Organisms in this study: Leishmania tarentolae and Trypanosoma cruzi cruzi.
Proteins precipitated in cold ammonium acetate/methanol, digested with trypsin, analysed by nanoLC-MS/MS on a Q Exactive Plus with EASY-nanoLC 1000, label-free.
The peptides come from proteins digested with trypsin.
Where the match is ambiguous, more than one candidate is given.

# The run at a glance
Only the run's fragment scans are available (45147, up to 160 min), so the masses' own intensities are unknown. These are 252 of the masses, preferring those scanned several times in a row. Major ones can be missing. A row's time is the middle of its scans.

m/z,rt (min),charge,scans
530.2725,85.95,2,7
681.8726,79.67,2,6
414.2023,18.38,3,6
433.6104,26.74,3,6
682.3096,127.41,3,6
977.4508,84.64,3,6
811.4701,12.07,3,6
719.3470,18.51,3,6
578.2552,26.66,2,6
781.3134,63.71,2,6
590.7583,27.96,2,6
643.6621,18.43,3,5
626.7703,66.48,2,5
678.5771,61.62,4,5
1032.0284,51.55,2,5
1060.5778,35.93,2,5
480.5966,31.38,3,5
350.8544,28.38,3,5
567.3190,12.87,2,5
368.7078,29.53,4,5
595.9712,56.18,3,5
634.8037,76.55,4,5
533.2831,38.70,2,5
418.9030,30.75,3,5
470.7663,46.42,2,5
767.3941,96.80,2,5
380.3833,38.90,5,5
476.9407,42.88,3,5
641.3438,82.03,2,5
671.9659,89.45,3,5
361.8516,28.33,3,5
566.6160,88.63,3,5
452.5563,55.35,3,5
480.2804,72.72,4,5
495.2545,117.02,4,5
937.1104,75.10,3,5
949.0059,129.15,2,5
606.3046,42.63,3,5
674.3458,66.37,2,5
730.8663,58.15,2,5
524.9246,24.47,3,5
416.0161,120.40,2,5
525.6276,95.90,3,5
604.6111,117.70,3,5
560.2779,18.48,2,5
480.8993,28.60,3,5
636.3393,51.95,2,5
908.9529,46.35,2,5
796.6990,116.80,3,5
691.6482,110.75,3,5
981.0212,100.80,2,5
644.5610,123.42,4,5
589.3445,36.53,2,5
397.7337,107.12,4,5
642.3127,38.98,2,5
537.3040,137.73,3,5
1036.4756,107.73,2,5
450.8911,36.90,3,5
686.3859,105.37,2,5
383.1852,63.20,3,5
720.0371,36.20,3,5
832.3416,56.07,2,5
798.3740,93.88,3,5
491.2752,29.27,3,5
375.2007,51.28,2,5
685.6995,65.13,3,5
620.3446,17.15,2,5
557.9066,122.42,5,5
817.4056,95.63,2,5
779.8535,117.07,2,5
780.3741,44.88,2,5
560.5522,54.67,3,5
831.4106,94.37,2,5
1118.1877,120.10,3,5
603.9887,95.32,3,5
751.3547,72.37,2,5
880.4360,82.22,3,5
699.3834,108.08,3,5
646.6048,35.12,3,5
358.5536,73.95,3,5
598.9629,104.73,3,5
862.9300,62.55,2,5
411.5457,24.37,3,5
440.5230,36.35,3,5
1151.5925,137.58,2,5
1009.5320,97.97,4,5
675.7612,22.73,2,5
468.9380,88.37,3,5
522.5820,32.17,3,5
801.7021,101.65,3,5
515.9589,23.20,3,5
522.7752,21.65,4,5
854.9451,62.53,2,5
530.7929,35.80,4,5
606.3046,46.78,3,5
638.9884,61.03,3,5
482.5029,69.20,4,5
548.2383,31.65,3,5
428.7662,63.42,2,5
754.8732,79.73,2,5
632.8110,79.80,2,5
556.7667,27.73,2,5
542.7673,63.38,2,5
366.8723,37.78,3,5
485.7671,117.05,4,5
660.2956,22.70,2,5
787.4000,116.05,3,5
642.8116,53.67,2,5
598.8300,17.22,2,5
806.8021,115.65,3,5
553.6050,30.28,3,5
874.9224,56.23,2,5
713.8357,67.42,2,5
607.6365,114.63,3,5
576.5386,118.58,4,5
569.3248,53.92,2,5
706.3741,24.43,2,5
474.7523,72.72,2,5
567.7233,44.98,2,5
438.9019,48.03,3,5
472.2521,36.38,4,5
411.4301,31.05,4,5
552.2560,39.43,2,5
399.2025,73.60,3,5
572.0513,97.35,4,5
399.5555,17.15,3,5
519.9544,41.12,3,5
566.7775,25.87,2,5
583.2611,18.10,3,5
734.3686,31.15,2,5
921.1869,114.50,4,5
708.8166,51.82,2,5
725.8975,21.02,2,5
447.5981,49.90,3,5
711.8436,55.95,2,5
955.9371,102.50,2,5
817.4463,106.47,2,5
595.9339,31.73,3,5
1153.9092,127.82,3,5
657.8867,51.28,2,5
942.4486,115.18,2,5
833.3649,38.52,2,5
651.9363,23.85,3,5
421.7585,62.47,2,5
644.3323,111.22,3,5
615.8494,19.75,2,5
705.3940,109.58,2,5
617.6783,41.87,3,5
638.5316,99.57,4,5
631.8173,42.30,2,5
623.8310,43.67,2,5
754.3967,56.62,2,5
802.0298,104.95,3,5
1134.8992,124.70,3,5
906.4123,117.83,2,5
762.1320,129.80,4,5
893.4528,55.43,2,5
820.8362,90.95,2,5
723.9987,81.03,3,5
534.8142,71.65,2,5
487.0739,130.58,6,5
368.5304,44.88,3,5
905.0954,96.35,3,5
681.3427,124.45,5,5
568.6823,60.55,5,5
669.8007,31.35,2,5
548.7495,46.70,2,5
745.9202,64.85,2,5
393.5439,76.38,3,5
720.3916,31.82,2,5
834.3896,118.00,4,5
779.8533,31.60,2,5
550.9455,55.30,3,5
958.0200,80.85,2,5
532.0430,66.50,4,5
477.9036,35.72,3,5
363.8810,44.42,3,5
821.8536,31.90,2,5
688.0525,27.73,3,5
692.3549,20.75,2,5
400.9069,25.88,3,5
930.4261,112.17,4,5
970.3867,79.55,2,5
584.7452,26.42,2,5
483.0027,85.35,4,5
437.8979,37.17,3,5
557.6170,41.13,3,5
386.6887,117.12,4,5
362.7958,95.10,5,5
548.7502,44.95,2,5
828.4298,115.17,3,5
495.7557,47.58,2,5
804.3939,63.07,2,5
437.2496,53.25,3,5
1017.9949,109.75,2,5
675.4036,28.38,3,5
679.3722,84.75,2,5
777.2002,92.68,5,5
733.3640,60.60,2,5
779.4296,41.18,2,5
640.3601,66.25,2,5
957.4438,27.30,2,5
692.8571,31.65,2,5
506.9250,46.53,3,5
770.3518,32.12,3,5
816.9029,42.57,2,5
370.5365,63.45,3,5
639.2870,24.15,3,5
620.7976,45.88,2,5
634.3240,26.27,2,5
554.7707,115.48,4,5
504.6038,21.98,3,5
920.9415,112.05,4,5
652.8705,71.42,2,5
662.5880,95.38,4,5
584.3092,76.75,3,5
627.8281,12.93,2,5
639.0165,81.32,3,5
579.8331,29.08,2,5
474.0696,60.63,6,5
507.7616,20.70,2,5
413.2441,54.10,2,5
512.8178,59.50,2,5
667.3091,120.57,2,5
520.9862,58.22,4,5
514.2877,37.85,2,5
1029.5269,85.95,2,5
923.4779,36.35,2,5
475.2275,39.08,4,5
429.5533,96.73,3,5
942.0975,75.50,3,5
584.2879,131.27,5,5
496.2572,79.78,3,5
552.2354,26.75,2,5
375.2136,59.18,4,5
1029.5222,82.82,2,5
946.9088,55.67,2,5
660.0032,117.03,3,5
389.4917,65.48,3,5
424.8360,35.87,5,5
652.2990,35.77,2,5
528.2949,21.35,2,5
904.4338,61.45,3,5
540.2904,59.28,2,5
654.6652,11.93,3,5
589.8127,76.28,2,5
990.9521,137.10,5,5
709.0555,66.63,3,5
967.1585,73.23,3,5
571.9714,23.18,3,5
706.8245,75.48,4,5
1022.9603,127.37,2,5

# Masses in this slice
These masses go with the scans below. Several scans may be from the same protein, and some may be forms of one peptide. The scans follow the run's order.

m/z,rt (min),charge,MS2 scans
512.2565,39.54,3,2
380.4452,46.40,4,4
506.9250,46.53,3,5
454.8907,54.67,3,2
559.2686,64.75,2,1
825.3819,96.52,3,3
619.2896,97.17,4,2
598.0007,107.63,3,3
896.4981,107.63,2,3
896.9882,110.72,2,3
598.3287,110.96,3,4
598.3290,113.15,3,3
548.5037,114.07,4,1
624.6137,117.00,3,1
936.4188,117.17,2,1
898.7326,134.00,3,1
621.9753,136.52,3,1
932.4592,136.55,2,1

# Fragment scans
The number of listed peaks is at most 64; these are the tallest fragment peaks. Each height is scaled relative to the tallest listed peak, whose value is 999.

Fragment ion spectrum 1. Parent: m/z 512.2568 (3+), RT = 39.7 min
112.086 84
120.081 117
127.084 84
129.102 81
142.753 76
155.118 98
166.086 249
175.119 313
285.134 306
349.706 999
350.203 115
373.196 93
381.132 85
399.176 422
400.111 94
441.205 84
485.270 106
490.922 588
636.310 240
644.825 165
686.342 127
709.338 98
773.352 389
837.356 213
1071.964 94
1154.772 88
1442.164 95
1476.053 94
Explained peaks:
imm(R-NH3): 112.09
imm(F): 120.08
y1: 175.12
y6^2+: 349.71
y8^2+: 485.27
p-CH4SO^3+: 490.92
y11-NH3^2+: 636.31
y11^2+: 644.83
y12-H2O^2+: 709.34
b7-CH4SO: 773.35
b7: 837.36
Proposed sequence: VM(ox)FGDRDAPAQRR, 90%

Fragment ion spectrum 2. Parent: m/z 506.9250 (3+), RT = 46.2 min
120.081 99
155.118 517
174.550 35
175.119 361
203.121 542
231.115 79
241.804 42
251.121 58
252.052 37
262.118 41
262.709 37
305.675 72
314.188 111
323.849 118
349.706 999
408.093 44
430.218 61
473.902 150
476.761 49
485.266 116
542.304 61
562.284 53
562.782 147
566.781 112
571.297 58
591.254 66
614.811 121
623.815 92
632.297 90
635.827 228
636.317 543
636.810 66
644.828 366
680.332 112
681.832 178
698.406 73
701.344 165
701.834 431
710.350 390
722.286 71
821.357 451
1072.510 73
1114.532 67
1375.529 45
Against scan 1, the neutral mass is about 16.00 Da lighter. The peaks in common include scan 1's y1, y6^2+, y8^2+ and y11^2+. Shifted by that mass: scan 1's b7 to 821.36.
Explained peaks:
imm(F): 120.08
y1: 175.12
a2: 203.12
b2: 231.12
y5-NH3^2+: 305.68
y5^2+: 314.19
y6^2+: 349.71
y11^3+: 430.22
y12^3+: 473.90
y8-NH3^2+: 476.76
y8^2+: 485.27
y10-H2O^2+: 562.28
y10-NH3^2+: 562.78
y10^2+: 571.30
y11-H2O^2+: 635.83
y11-NH3^2+: 636.32
y11^2+: 644.83
y6: 698.41
y12-H2O^2+: 701.34
y12-NH3^2+: 701.83
y12^2+: 710.35
b7: 821.36
Proposed sequence: VMFGDRDAPAQRR, 99%

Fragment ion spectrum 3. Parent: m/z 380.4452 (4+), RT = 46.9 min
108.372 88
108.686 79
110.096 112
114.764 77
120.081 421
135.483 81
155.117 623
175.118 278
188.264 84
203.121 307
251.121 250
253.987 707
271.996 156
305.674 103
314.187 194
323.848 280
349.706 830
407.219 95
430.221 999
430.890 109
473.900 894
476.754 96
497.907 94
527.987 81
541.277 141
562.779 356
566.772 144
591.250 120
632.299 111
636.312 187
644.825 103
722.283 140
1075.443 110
The same neutral mass as scan 2, in a different charge state. Recurring here: scan 2's y1, y5^2+, y6^2+, y11^2+, y11^3+ and y12^3+.
Explained peaks:
imm(F): 120.08
y1: 175.12
a2: 203.12
y5-NH3^2+: 305.67
y5^2+: 314.19
y8^3+: 323.85
y6^2+: 349.71
y7^2+: 407.22
y11^3+: 430.22
y12^3+: 473.90
y8-NH3^2+: 476.75
y10-NH3^2+: 562.78
y11-NH3^2+: 636.31
y11^2+: 644.83
Proposed sequence: VMFGDRDAPAQRR, 99%

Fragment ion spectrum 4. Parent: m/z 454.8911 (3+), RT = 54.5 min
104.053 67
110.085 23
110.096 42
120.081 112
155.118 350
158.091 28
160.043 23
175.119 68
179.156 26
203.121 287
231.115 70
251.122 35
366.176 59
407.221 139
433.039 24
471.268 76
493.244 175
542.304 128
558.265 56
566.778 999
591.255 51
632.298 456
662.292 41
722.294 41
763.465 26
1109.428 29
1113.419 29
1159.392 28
Against scan 2, the neutral mass is about 156.10 Da lighter. The peaks in common include scan 2's b2 and y1. Shifted by that mass, divided by the ion's charge: that scan's y6 to 542.30 (y5 here), y8^2+ to 407.22 (y7^2+ here), y10^2+ to 493.24 (y9^2+ here), y11^2+ to 566.78 (y10^2+ here), y12^2+ to 632.30 (y11^2+ here).
Explained peaks:
imm(M): 104.05
imm(F): 120.08
y1-NH3: 158.09
y1: 175.12
a2: 203.12
b2: 231.12
y7^2+: 407.22
y4: 471.27
y9^2+: 493.24
y5: 542.30
y10-NH3^2+: 558.27
y10^2+: 566.78
y11^2+: 632.30
Proposed sequence: VMFGDRDAPAQR, 99%

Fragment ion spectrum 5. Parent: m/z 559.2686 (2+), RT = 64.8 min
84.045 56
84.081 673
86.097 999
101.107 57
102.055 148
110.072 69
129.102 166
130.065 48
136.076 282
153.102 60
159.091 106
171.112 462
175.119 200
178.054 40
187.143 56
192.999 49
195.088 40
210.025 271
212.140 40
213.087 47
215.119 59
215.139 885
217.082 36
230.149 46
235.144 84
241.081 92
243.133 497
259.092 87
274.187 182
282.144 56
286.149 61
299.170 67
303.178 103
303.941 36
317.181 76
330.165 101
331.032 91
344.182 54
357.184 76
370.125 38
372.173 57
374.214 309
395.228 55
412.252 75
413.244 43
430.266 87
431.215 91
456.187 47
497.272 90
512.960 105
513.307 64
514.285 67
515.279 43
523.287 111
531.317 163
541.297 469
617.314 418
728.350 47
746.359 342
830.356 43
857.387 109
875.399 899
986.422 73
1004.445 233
Explained peaks:
imm(E-H2O): 84.05
imm(L/I): 86.10
imm(E): 102.06
imm(W): 159.09
y1: 175.12
a2: 215.14
internal-EE-H2O: 241.08
b2: 243.13
internal-EE: 259.09
y2-NH3: 286.15
y2: 303.18
a3: 344.18
y3-NH3: 357.18
b3: 372.17
y3: 374.21
y5: 617.31
y6-H2O: 728.35
y6: 746.36
y7-H2O: 857.39
y7: 875.40
y8-H2O: 986.42
y8: 1004.45
Proposed sequence: LEEEGWAQR, 99%

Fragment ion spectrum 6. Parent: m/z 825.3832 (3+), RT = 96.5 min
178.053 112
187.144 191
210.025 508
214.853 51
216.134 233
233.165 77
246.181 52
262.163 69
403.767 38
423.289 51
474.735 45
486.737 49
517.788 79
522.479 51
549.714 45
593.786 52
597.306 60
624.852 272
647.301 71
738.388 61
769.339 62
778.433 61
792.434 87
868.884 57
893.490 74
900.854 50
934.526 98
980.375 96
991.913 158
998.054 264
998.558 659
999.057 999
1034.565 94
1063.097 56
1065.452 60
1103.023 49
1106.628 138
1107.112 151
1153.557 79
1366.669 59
Explained peaks:
y2: 246.18
y6: 738.39
b13^2+: 769.34
b15^2+: 868.88
b7: 980.38
b17^2+: 991.91
b18^2+: 1065.45
y10: 1153.56
y13: 1366.67
Proposed sequence: FREEC(cam)EEKGGVSEQAMDFVVK, 90%

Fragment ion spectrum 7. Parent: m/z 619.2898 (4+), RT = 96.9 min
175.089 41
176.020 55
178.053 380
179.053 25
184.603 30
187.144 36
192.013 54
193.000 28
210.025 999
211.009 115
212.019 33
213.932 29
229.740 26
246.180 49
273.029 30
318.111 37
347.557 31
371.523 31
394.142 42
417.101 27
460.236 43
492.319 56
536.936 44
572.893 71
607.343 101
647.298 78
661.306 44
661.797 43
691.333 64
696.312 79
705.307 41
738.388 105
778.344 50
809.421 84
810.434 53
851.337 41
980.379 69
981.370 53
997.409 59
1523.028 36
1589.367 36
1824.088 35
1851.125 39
Same neutral mass as scan 6, in a different charge state and at about the same time. The peaks in common include scan 6's b7, y2 and y6.
Explained peaks:
y2: 246.18
y8-H2O^2+: 460.24
y4: 492.32
y5: 607.34
b11^2+: 661.31
b12-NH3^2+: 696.31
y6: 738.39
y7: 809.42
b6: 851.34
b7: 980.38
Proposed sequence: FREEC(cam)EEKGGVSEQAMDFVVK, 90%

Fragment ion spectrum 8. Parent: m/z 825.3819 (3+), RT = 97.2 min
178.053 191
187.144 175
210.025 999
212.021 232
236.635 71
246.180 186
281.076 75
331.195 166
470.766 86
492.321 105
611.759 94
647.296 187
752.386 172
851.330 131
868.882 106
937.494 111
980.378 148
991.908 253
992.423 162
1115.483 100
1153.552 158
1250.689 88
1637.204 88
The same precursor as scan 6. Recurring here: that scan's b7, b15^2+, b17^2+, y2 and y10.
Explained peaks:
y2: 246.18
y4: 492.32
b10^2+: 611.76
b6: 851.33
b15^2+: 868.88
y8: 937.49
b7: 980.38
b17^2+: 991.91
y10: 1153.55
Proposed sequence: FREEC(cam)EEKGGVSEQAMDFVVK, 90%

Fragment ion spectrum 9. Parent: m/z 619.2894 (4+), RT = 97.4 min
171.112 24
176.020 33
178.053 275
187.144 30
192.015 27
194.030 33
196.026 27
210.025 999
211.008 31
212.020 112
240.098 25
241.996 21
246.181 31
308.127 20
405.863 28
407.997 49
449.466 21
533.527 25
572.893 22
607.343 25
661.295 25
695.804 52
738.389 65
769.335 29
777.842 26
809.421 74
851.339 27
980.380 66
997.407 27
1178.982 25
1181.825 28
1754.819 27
The same neutral mass as scan 6, at another charge. The peaks in common include scan 6's b7, b13^2+, y2 and y6.
Explained peaks:
y2: 246.18
y5: 607.34
b11^2+: 661.30
b12-H2O^2+: 695.80
y6: 738.39
b13^2+: 769.34
y7: 809.42
b6: 851.34
b7: 980.38
Proposed sequence: FREEC(cam)EEKGGVSEQAMDFVVK, 90%

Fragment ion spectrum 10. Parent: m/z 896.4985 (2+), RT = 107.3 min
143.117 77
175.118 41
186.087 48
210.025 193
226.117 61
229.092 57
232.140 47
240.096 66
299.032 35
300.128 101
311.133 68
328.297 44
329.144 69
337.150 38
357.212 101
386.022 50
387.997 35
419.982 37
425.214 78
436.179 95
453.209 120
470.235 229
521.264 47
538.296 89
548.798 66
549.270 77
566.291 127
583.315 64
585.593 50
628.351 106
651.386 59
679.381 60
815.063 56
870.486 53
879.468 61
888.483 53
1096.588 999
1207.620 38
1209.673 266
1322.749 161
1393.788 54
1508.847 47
Explained peaks:
a2: 143.12
y1: 175.12
internal-NA: 186.09
internal-NN: 229.09
y2: 232.14
internal-NNA: 300.13
b5-NH3: 453.21
b5: 470.24
y9^2+: 548.80
b6-NH3: 566.29
b6: 583.32
y5: 628.35
b7-NH3: 679.38
y7: 870.49
y9: 1096.59
y10: 1209.67
y11: 1322.75
y12: 1393.79
Proposed sequence: GINNALLPENKPWLGR, 99%

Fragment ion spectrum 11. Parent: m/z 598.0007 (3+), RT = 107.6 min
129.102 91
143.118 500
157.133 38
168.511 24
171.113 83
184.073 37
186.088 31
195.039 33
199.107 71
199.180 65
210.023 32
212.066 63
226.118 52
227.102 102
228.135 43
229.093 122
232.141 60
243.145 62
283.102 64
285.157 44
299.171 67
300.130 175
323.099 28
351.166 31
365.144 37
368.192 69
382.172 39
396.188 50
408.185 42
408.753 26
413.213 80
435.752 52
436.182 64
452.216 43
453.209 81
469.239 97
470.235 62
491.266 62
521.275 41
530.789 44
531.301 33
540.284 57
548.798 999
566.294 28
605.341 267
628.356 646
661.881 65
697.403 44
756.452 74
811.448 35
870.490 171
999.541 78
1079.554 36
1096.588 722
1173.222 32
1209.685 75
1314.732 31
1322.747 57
The same neutral mass as scan 10, in a different charge state and at about the same time. Shared peaks include scan 10's b5, y2, y5, y7, y9, y9^2+, y10 and y11.
Explained peaks:
a2: 143.12
b2: 171.11
internal-NA: 186.09
internal-PE-CO: 199.11
internal-PE: 227.10
internal-IN: 228.14
internal-NN: 229.09
y2: 232.14
internal-NK: 243.15
b3: 285.16
internal-NAL: 299.17
internal-NNA: 300.13
b4-NH3: 382.17
internal-INNA: 413.21
y7^2+: 435.75
b5-NH3: 453.21
internal-PENK: 469.24
b5: 470.24
y8-H2O^2+: 491.27
y4: 531.30
y9-NH3^2+: 540.28
y9^2+: 548.80
b6-NH3: 566.29
y10^2+: 605.34
y5: 628.36
y11^2+: 661.88
y12^2+: 697.40
y6: 756.45
y14^2+: 811.45
y7: 870.49
y8: 999.54
y9-NH3: 1079.55
y9: 1096.59
y10: 1209.69
y11: 1322.75
Proposed sequence: GINNALLPENKPWLGR, 99%

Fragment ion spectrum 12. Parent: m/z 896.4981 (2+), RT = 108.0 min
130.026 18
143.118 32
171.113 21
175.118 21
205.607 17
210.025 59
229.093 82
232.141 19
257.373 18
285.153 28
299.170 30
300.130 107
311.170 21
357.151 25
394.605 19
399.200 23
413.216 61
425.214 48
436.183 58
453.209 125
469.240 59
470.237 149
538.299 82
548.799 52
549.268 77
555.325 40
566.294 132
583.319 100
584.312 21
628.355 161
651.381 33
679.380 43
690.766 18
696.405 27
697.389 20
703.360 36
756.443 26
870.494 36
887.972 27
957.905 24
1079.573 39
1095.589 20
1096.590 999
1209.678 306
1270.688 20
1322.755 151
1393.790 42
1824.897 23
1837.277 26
Same precursor as scan 10. Recurring here: scan 10's y2, y5, y7, y9, y9^2+, y10, y11 and y12.
Explained peaks:
a2: 143.12
b2: 171.11
y1: 175.12
internal-NN: 229.09
y2: 232.14
b3: 285.15
internal-NAL: 299.17
internal-NNA: 300.13
b4: 399.20
internal-INNA: 413.22
b5-NH3: 453.21
internal-PENK: 469.24
b5: 470.24
y9^2+: 548.80
a6: 555.33
b6-NH3: 566.29
b6: 583.32
y5: 628.36
b7-NH3: 679.38
b7: 696.41
y12^2+: 697.39
y6: 756.44
y7: 870.49
p-NH3^2+: 887.97
y9-NH3: 1079.57
y9: 1096.59
y10: 1209.68
y11: 1322.76
y12: 1393.79
Proposed sequence: GINNALLPENKPWLGR, 99%

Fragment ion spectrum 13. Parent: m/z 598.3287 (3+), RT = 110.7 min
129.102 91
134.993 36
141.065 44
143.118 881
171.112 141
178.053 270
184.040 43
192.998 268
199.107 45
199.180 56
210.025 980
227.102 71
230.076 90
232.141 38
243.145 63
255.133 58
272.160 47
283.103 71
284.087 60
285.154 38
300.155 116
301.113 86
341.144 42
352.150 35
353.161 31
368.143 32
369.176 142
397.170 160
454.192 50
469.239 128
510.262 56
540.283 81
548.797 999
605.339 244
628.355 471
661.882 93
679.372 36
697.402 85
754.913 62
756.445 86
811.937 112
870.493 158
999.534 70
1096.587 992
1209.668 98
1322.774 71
Against scan 10, the neutral mass is about 0.98 Da heavier. Recurring here: scan 10's y2, y5, y7, y9, y9^2+ and y10.
Explained peaks:
a2: 143.12
b2: 171.11
internal-PE-CO: 199.11
internal-PE: 227.10
internal-NN(deam): 230.08
y2: 232.14
internal-NK: 243.15
b3: 285.15
internal-N(deam)AL: 300.16
internal-NN(deam)A: 301.11
internal-PEN: 341.14
b5-NH3: 454.19
internal-PENK: 469.24
y9-NH3^2+: 540.28
y9^2+: 548.80
y10^2+: 605.34
y5: 628.36
y11^2+: 661.88
b7-H2O: 679.37
y13^2+: 754.91
y6: 756.45
y14^2+: 811.94
y7: 870.49
y8: 999.53
y9: 1096.59
y10: 1209.67
Proposed sequence: GINN(deam)ALLPENKPWLGR, 98%

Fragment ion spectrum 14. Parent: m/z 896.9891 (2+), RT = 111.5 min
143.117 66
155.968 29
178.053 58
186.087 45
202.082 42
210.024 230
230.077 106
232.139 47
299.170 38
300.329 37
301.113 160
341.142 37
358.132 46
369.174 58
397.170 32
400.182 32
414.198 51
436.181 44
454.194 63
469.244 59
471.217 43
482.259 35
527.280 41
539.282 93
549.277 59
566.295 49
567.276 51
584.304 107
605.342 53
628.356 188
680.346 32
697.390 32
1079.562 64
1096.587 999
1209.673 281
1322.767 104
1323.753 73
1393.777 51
The same neutral mass as scan 13, in a different charge state. A modification may sit on another residue here, which would move the fragments between the two sites. Recurring here: that scan's y2, y5, y9, y10 and y10^2+.
Explained peaks:
a2: 143.12
internal-NA: 186.09
internal-N(deam)N-CO: 202.08
internal-N(deam)N: 230.08
y2: 232.14
internal-NAL: 299.17
internal-N(deam)NA: 301.11
internal-PEN: 341.14
b4: 400.18
internal-IN(deam)NA: 414.20
b5-NH3: 454.19
internal-PENK: 469.24
b5: 471.22
b6-H2O: 566.30
b6-NH3: 567.28
b6: 584.30
y10^2+: 605.34
y5: 628.36
b7: 697.39
y9-NH3: 1079.56
y9: 1096.59
y10: 1209.67
y11: 1322.77
y12: 1393.78
Proposed sequence: GIN(deam)NALLPENKPWLGR, 60%; alternatively GINN(deam)ALLPENKPWLGR, 25%
The peaks do not settle the modification site.

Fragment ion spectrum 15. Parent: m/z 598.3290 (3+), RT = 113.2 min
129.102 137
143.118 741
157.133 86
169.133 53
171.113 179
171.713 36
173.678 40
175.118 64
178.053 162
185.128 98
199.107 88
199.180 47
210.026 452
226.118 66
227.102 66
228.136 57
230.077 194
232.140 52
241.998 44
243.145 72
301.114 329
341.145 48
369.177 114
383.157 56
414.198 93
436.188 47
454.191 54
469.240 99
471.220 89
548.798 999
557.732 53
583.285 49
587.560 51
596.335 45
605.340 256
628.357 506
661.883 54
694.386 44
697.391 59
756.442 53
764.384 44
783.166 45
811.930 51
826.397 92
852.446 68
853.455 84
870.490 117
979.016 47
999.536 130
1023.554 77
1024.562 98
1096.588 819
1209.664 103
Same precursor as scan 13, but 2 min later. A modification may sit on another residue here, which would move the fragments between the two sites. The peaks in common include that scan's y7, y8, y9, y9^2+, y10, y10^2+, y11^2+ and y14^2+.
Explained peaks:
a2: 143.12
internal-AL-CO: 157.13
b2: 171.11
y1: 175.12
internal-AL: 185.13
internal-PE-CO: 199.11
internal-PE: 227.10
internal-N(deam)N: 230.08
y2: 232.14
internal-NK: 243.15
internal-N(deam)NA: 301.11
internal-PEN: 341.15
b4-NH3: 383.16
internal-IN(deam)NA: 414.20
b5-NH3: 454.19
internal-PENK: 469.24
b5: 471.22
y9^2+: 548.80
y10-H2O^2+: 596.34
y10^2+: 605.34
y5: 628.36
y11^2+: 661.88
b7: 697.39
y6: 756.44
y14^2+: 811.93
y7: 870.49
y8: 999.54
y9: 1096.59
y10: 1209.66
Proposed sequence: GIN(deam)NALLPENKPWLGR, 65%; alternatively GINN(deam)ALLPENKPWLGR, 30%
The peaks do not settle the modification site.

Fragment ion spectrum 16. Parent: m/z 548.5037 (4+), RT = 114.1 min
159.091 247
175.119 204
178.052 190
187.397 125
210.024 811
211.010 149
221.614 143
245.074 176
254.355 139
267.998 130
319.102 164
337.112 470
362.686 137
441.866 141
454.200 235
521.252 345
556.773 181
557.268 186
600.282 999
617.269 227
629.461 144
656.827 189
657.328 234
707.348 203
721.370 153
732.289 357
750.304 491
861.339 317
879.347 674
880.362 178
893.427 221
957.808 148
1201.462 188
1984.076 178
Explained peaks:
imm(W): 159.09
y1: 175.12
internal-DE: 245.07
y5^2+: 362.69
b4-H2O: 454.20
y7^2+: 521.25
y8^2+: 556.77
y9^2+: 600.28
b5-H2O: 617.27
y10^2+: 656.83
y10^2+ isotope: 657.33
y5-NH3: 707.35
b6-H2O: 732.29
b6: 750.30
b7-H2O: 861.34
b7: 879.35
y6-NH3: 893.43
Proposed sequence: EARDYDELSAMWTERYR, 90%

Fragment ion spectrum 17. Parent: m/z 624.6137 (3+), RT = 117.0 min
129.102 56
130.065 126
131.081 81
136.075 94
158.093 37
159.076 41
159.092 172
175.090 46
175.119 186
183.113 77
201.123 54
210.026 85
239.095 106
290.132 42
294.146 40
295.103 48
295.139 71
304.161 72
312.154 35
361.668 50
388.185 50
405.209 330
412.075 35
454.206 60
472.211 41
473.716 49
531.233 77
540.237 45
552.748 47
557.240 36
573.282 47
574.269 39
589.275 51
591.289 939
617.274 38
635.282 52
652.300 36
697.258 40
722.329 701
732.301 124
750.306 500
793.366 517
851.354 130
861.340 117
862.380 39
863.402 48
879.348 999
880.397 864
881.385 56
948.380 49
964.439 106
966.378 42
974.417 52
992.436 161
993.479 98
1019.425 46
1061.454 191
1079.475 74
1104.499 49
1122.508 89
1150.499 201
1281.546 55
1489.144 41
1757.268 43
Relative to scan 16, the neutral mass is about 319.17 Da lighter. Recurring here: that scan's b6, b7 and y1. Moved by the same mass, divided by the ion's charge: that scan's y7^2+ to 361.67 (y5^2+ here).
Explained peaks:
internal-SA-CO: 131.08
imm(Y): 136.08
y1-NH3: 158.09
internal-SA: 159.08
imm(W): 159.09
y1: 175.12
internal-LS-H2O: 183.11
internal-LS: 201.12
y2: 304.16
y5^2+: 361.67
y3-NH3: 388.19
y3: 405.21
b4-H2O: 454.21
b4: 472.21
b9-H2O^2+: 531.23
b9^2+: 540.24
y4-H2O: 573.28
y4-NH3: 574.27
y4: 591.29
b5-H2O: 617.27
b5: 635.28
y5: 722.33
b6-H2O: 732.30
b6: 750.31
y6: 793.37
a7: 851.35
b7-H2O: 861.34
y7-H2O: 862.38
b7: 879.35
y7: 880.40
a8: 964.44
b8-H2O: 974.42
b8: 992.44
y8: 993.48
b9-H2O: 1061.45
b9: 1079.48
a10: 1122.51
b10: 1150.50
b11: 1281.55
Proposed sequence: EARDYDELSAMWTER, 99%

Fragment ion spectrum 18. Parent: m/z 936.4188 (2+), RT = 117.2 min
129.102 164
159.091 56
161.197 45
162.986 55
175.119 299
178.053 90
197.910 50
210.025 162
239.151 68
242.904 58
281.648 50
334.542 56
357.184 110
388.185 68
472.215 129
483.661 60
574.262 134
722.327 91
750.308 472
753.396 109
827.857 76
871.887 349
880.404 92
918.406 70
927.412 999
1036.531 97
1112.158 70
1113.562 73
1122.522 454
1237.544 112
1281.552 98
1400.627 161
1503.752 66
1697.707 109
The same neutral mass as scan 17, at another charge and at about the same time. The peaks in common include scan 17's b4, b6, b11, y1, y5 and y7.
Explained peaks:
imm(W): 159.09
y1: 175.12
b3: 357.18
y3-NH3: 388.19
b4: 472.22
y4-NH3: 574.26
y5: 722.33
b6: 750.31
y13-NH3^2+: 827.86
y14^2+: 871.89
y7: 880.40
p-H2O^2+: 927.41
y9: 1122.52
y10: 1237.54
b11: 1281.55
y11: 1400.63
b14: 1697.71
Proposed sequence: EARDYDELSAMWTER, 99%

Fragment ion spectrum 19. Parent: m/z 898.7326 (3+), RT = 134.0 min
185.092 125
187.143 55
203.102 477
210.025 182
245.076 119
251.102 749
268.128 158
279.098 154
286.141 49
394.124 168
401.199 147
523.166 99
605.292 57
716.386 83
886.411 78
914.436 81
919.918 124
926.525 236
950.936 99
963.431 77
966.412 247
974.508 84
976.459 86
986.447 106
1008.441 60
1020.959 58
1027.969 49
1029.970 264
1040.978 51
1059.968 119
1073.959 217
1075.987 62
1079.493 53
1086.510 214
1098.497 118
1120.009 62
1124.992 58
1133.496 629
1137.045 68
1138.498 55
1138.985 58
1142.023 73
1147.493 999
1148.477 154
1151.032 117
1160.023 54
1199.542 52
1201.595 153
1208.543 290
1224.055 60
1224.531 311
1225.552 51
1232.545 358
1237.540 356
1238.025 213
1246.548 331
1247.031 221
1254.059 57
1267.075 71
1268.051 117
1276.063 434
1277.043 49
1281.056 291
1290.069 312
Explained peaks:
y2-H2O: 185.09
y2: 203.10
internal-DE: 245.08
a2: 251.10
b2: 279.10
y3-H2O: 286.14
b3: 394.12
y4: 401.20
b4: 523.17
y16^2+: 950.94
b15^2+: 966.41
y17^2+: 986.45
y18-H2O^2+: 1020.96
y18^2+: 1029.97
b18^2+: 1073.96
y19^2+: 1086.51
b19-H2O^2+: 1138.50
b19-NH3^2+: 1138.99
y20-H2O^2+: 1142.02
b19^2+: 1147.49
y20^2+: 1151.03
y21-H2O^2+: 1199.54
y21^2+: 1208.54
b21-H2O^2+: 1237.54
b21-NH3^2+: 1238.03
b21^2+: 1246.55
b22-H2O^2+: 1281.06
b22^2+: 1290.07
Proposed sequence: DYDELSAMWTERYRDGSAFPTSP, 99%

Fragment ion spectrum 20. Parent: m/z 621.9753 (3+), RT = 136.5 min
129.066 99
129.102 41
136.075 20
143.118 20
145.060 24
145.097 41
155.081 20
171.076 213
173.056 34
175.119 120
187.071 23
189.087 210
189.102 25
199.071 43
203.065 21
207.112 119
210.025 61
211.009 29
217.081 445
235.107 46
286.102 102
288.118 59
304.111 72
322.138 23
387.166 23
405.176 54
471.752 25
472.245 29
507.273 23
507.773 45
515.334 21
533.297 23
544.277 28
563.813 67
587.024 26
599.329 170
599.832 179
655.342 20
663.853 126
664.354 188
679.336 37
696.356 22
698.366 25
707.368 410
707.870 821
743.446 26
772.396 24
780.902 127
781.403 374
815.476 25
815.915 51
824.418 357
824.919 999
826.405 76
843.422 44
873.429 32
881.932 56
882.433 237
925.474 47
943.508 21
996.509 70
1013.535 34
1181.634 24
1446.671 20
Explained peaks:
imm(Y): 136.08
y1: 175.12
a2: 189.09
b2-H2O: 199.07
internal-DS: 203.07
internal-SF-CO: 207.11
b2: 217.08
internal-SF: 235.11
b3-H2O: 286.10
internal-SEA: 288.12
b3: 304.11
internal-SFS: 322.14
y7^2+: 471.75
y8^2+: 507.27
y4: 533.30
y9^2+: 563.81
y10^2+: 599.33
y10^2+ isotope: 599.83
y11-NH3^2+: 655.34
y11^2+: 663.85
y11^2+ isotope: 664.35
y5-NH3: 679.34
y5: 696.36
y12-H2O^2+: 698.37
y12^2+: 707.37
y13-NH3^2+: 772.40
y13^2+: 780.90
y14^2+: 824.42
y6-NH3: 826.41
y6: 843.42
y15^2+: 881.93
y7-NH3: 925.47
y8-NH3: 996.51
y8: 1013.54
Proposed sequence: TDSFSEALAVFYAMRR, 99%

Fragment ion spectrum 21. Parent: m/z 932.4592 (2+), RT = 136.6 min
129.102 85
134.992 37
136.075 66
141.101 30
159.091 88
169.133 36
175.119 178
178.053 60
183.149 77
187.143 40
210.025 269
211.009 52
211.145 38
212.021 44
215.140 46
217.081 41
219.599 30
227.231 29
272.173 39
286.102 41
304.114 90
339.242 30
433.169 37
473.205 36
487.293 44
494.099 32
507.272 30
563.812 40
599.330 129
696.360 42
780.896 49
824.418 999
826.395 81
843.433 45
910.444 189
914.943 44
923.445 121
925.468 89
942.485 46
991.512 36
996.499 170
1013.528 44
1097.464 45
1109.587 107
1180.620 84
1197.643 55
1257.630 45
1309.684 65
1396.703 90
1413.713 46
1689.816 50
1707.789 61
The same neutral mass as scan 20, in a different charge state and at about the same time. The peaks in common include that scan's y5, y6, y8, y8^2+, y9^2+, y10^2+, y13^2+ and y14^2+.
Explained peaks:
imm(Y): 136.08
y1: 175.12
b2: 217.08
b3-H2O: 286.10
b3: 304.11
b4-H2O: 433.17
y8^2+: 507.27
y9^2+: 563.81
y10^2+: 599.33
y5: 696.36
y13^2+: 780.90
y14^2+: 824.42
y6-NH3: 826.40
y6: 843.43
p-H2O^2+: 923.45
y7-NH3: 925.47
y7: 942.49
y8-NH3: 996.50
y8: 1013.53
y9-NH3: 1109.59
y10-NH3: 1180.62
y10: 1197.64
y11-NH3: 1309.68
y12-NH3: 1396.70
y12: 1413.71
b15: 1689.82
Proposed sequence: TDSFSEALAVFYAMRR, 99%

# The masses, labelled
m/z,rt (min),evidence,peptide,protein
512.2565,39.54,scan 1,VM(ox)FGDRDAPAQRR,Uncharacterized protein (A0A7J6XUY3)
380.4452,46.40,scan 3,VMFGDRDAPAQRR,Uncharacterized protein (A0A7J6XUY3)
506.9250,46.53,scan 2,VMFGDRDAPAQRR,Uncharacterized protein (A0A7J6XUY3)
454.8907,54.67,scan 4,VMFGDRDAPAQR,Uncharacterized protein (A0A7J6XUY3)
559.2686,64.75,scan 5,LEEEGWAQR,Uncharacterized protein (A0A7J6XUY3)
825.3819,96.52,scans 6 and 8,FREEC(cam)EEKGGVSEQAMDFVVK,Uncharacterized protein (A0A7J6XUY3)
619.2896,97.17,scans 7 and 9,FREEC(cam)EEKGGVSEQAMDFVVK,Uncharacterized protein (A0A7J6XUY3)
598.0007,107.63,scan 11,GINNALLPENKPWLGR,Uncharacterized protein (A0A7J6XUY3)
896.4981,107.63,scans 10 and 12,GINNALLPENKPWLGR,Uncharacterized protein (A0A7J6XUY3)
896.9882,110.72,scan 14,GIN(deam)NALLPENKPWLGR (site uncertain),Uncharacterized protein (A0A7J6XUY3)
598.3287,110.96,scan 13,GINN(deam)ALLPENKPWLGR,Uncharacterized protein (A0A7J6XUY3)
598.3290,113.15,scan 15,GIN(deam)NALLPENKPWLGR (site uncertain),Uncharacterized protein (A0A7J6XUY3)
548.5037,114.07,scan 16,EARDYDELSAMWTERYR,Uncharacterized protein (A0A7J6XUY3)
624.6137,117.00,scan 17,EARDYDELSAMWTER,Uncharacterized protein (A0A7J6XUY3)
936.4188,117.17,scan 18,EARDYDELSAMWTER,Uncharacterized protein (A0A7J6XUY3)
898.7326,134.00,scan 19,DYDELSAMWTERYRDGSAFPTSP,Uncharacterized protein (A0A7J6XUY3)
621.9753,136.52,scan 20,TDSFSEALAVFYAMRR,Uncharacterized protein (A0A7J6XUY3)
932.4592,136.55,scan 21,TDSFSEALAVFYAMRR,Uncharacterized protein (A0A7J6XUY3)

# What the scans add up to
- Scans 1, 2, 3, 4, 5, 6, 7, 8, 9, 10, 11, 12, 13, 14, 15, 16, 17, 18, 19, 20 and 21: 9 peptides of Uncharacterized protein (ECC02_009156, A0A7J6XUY3, Trypanosoma cruzi). These scans cover residues 158-173 and 193-277 of its 277 residues.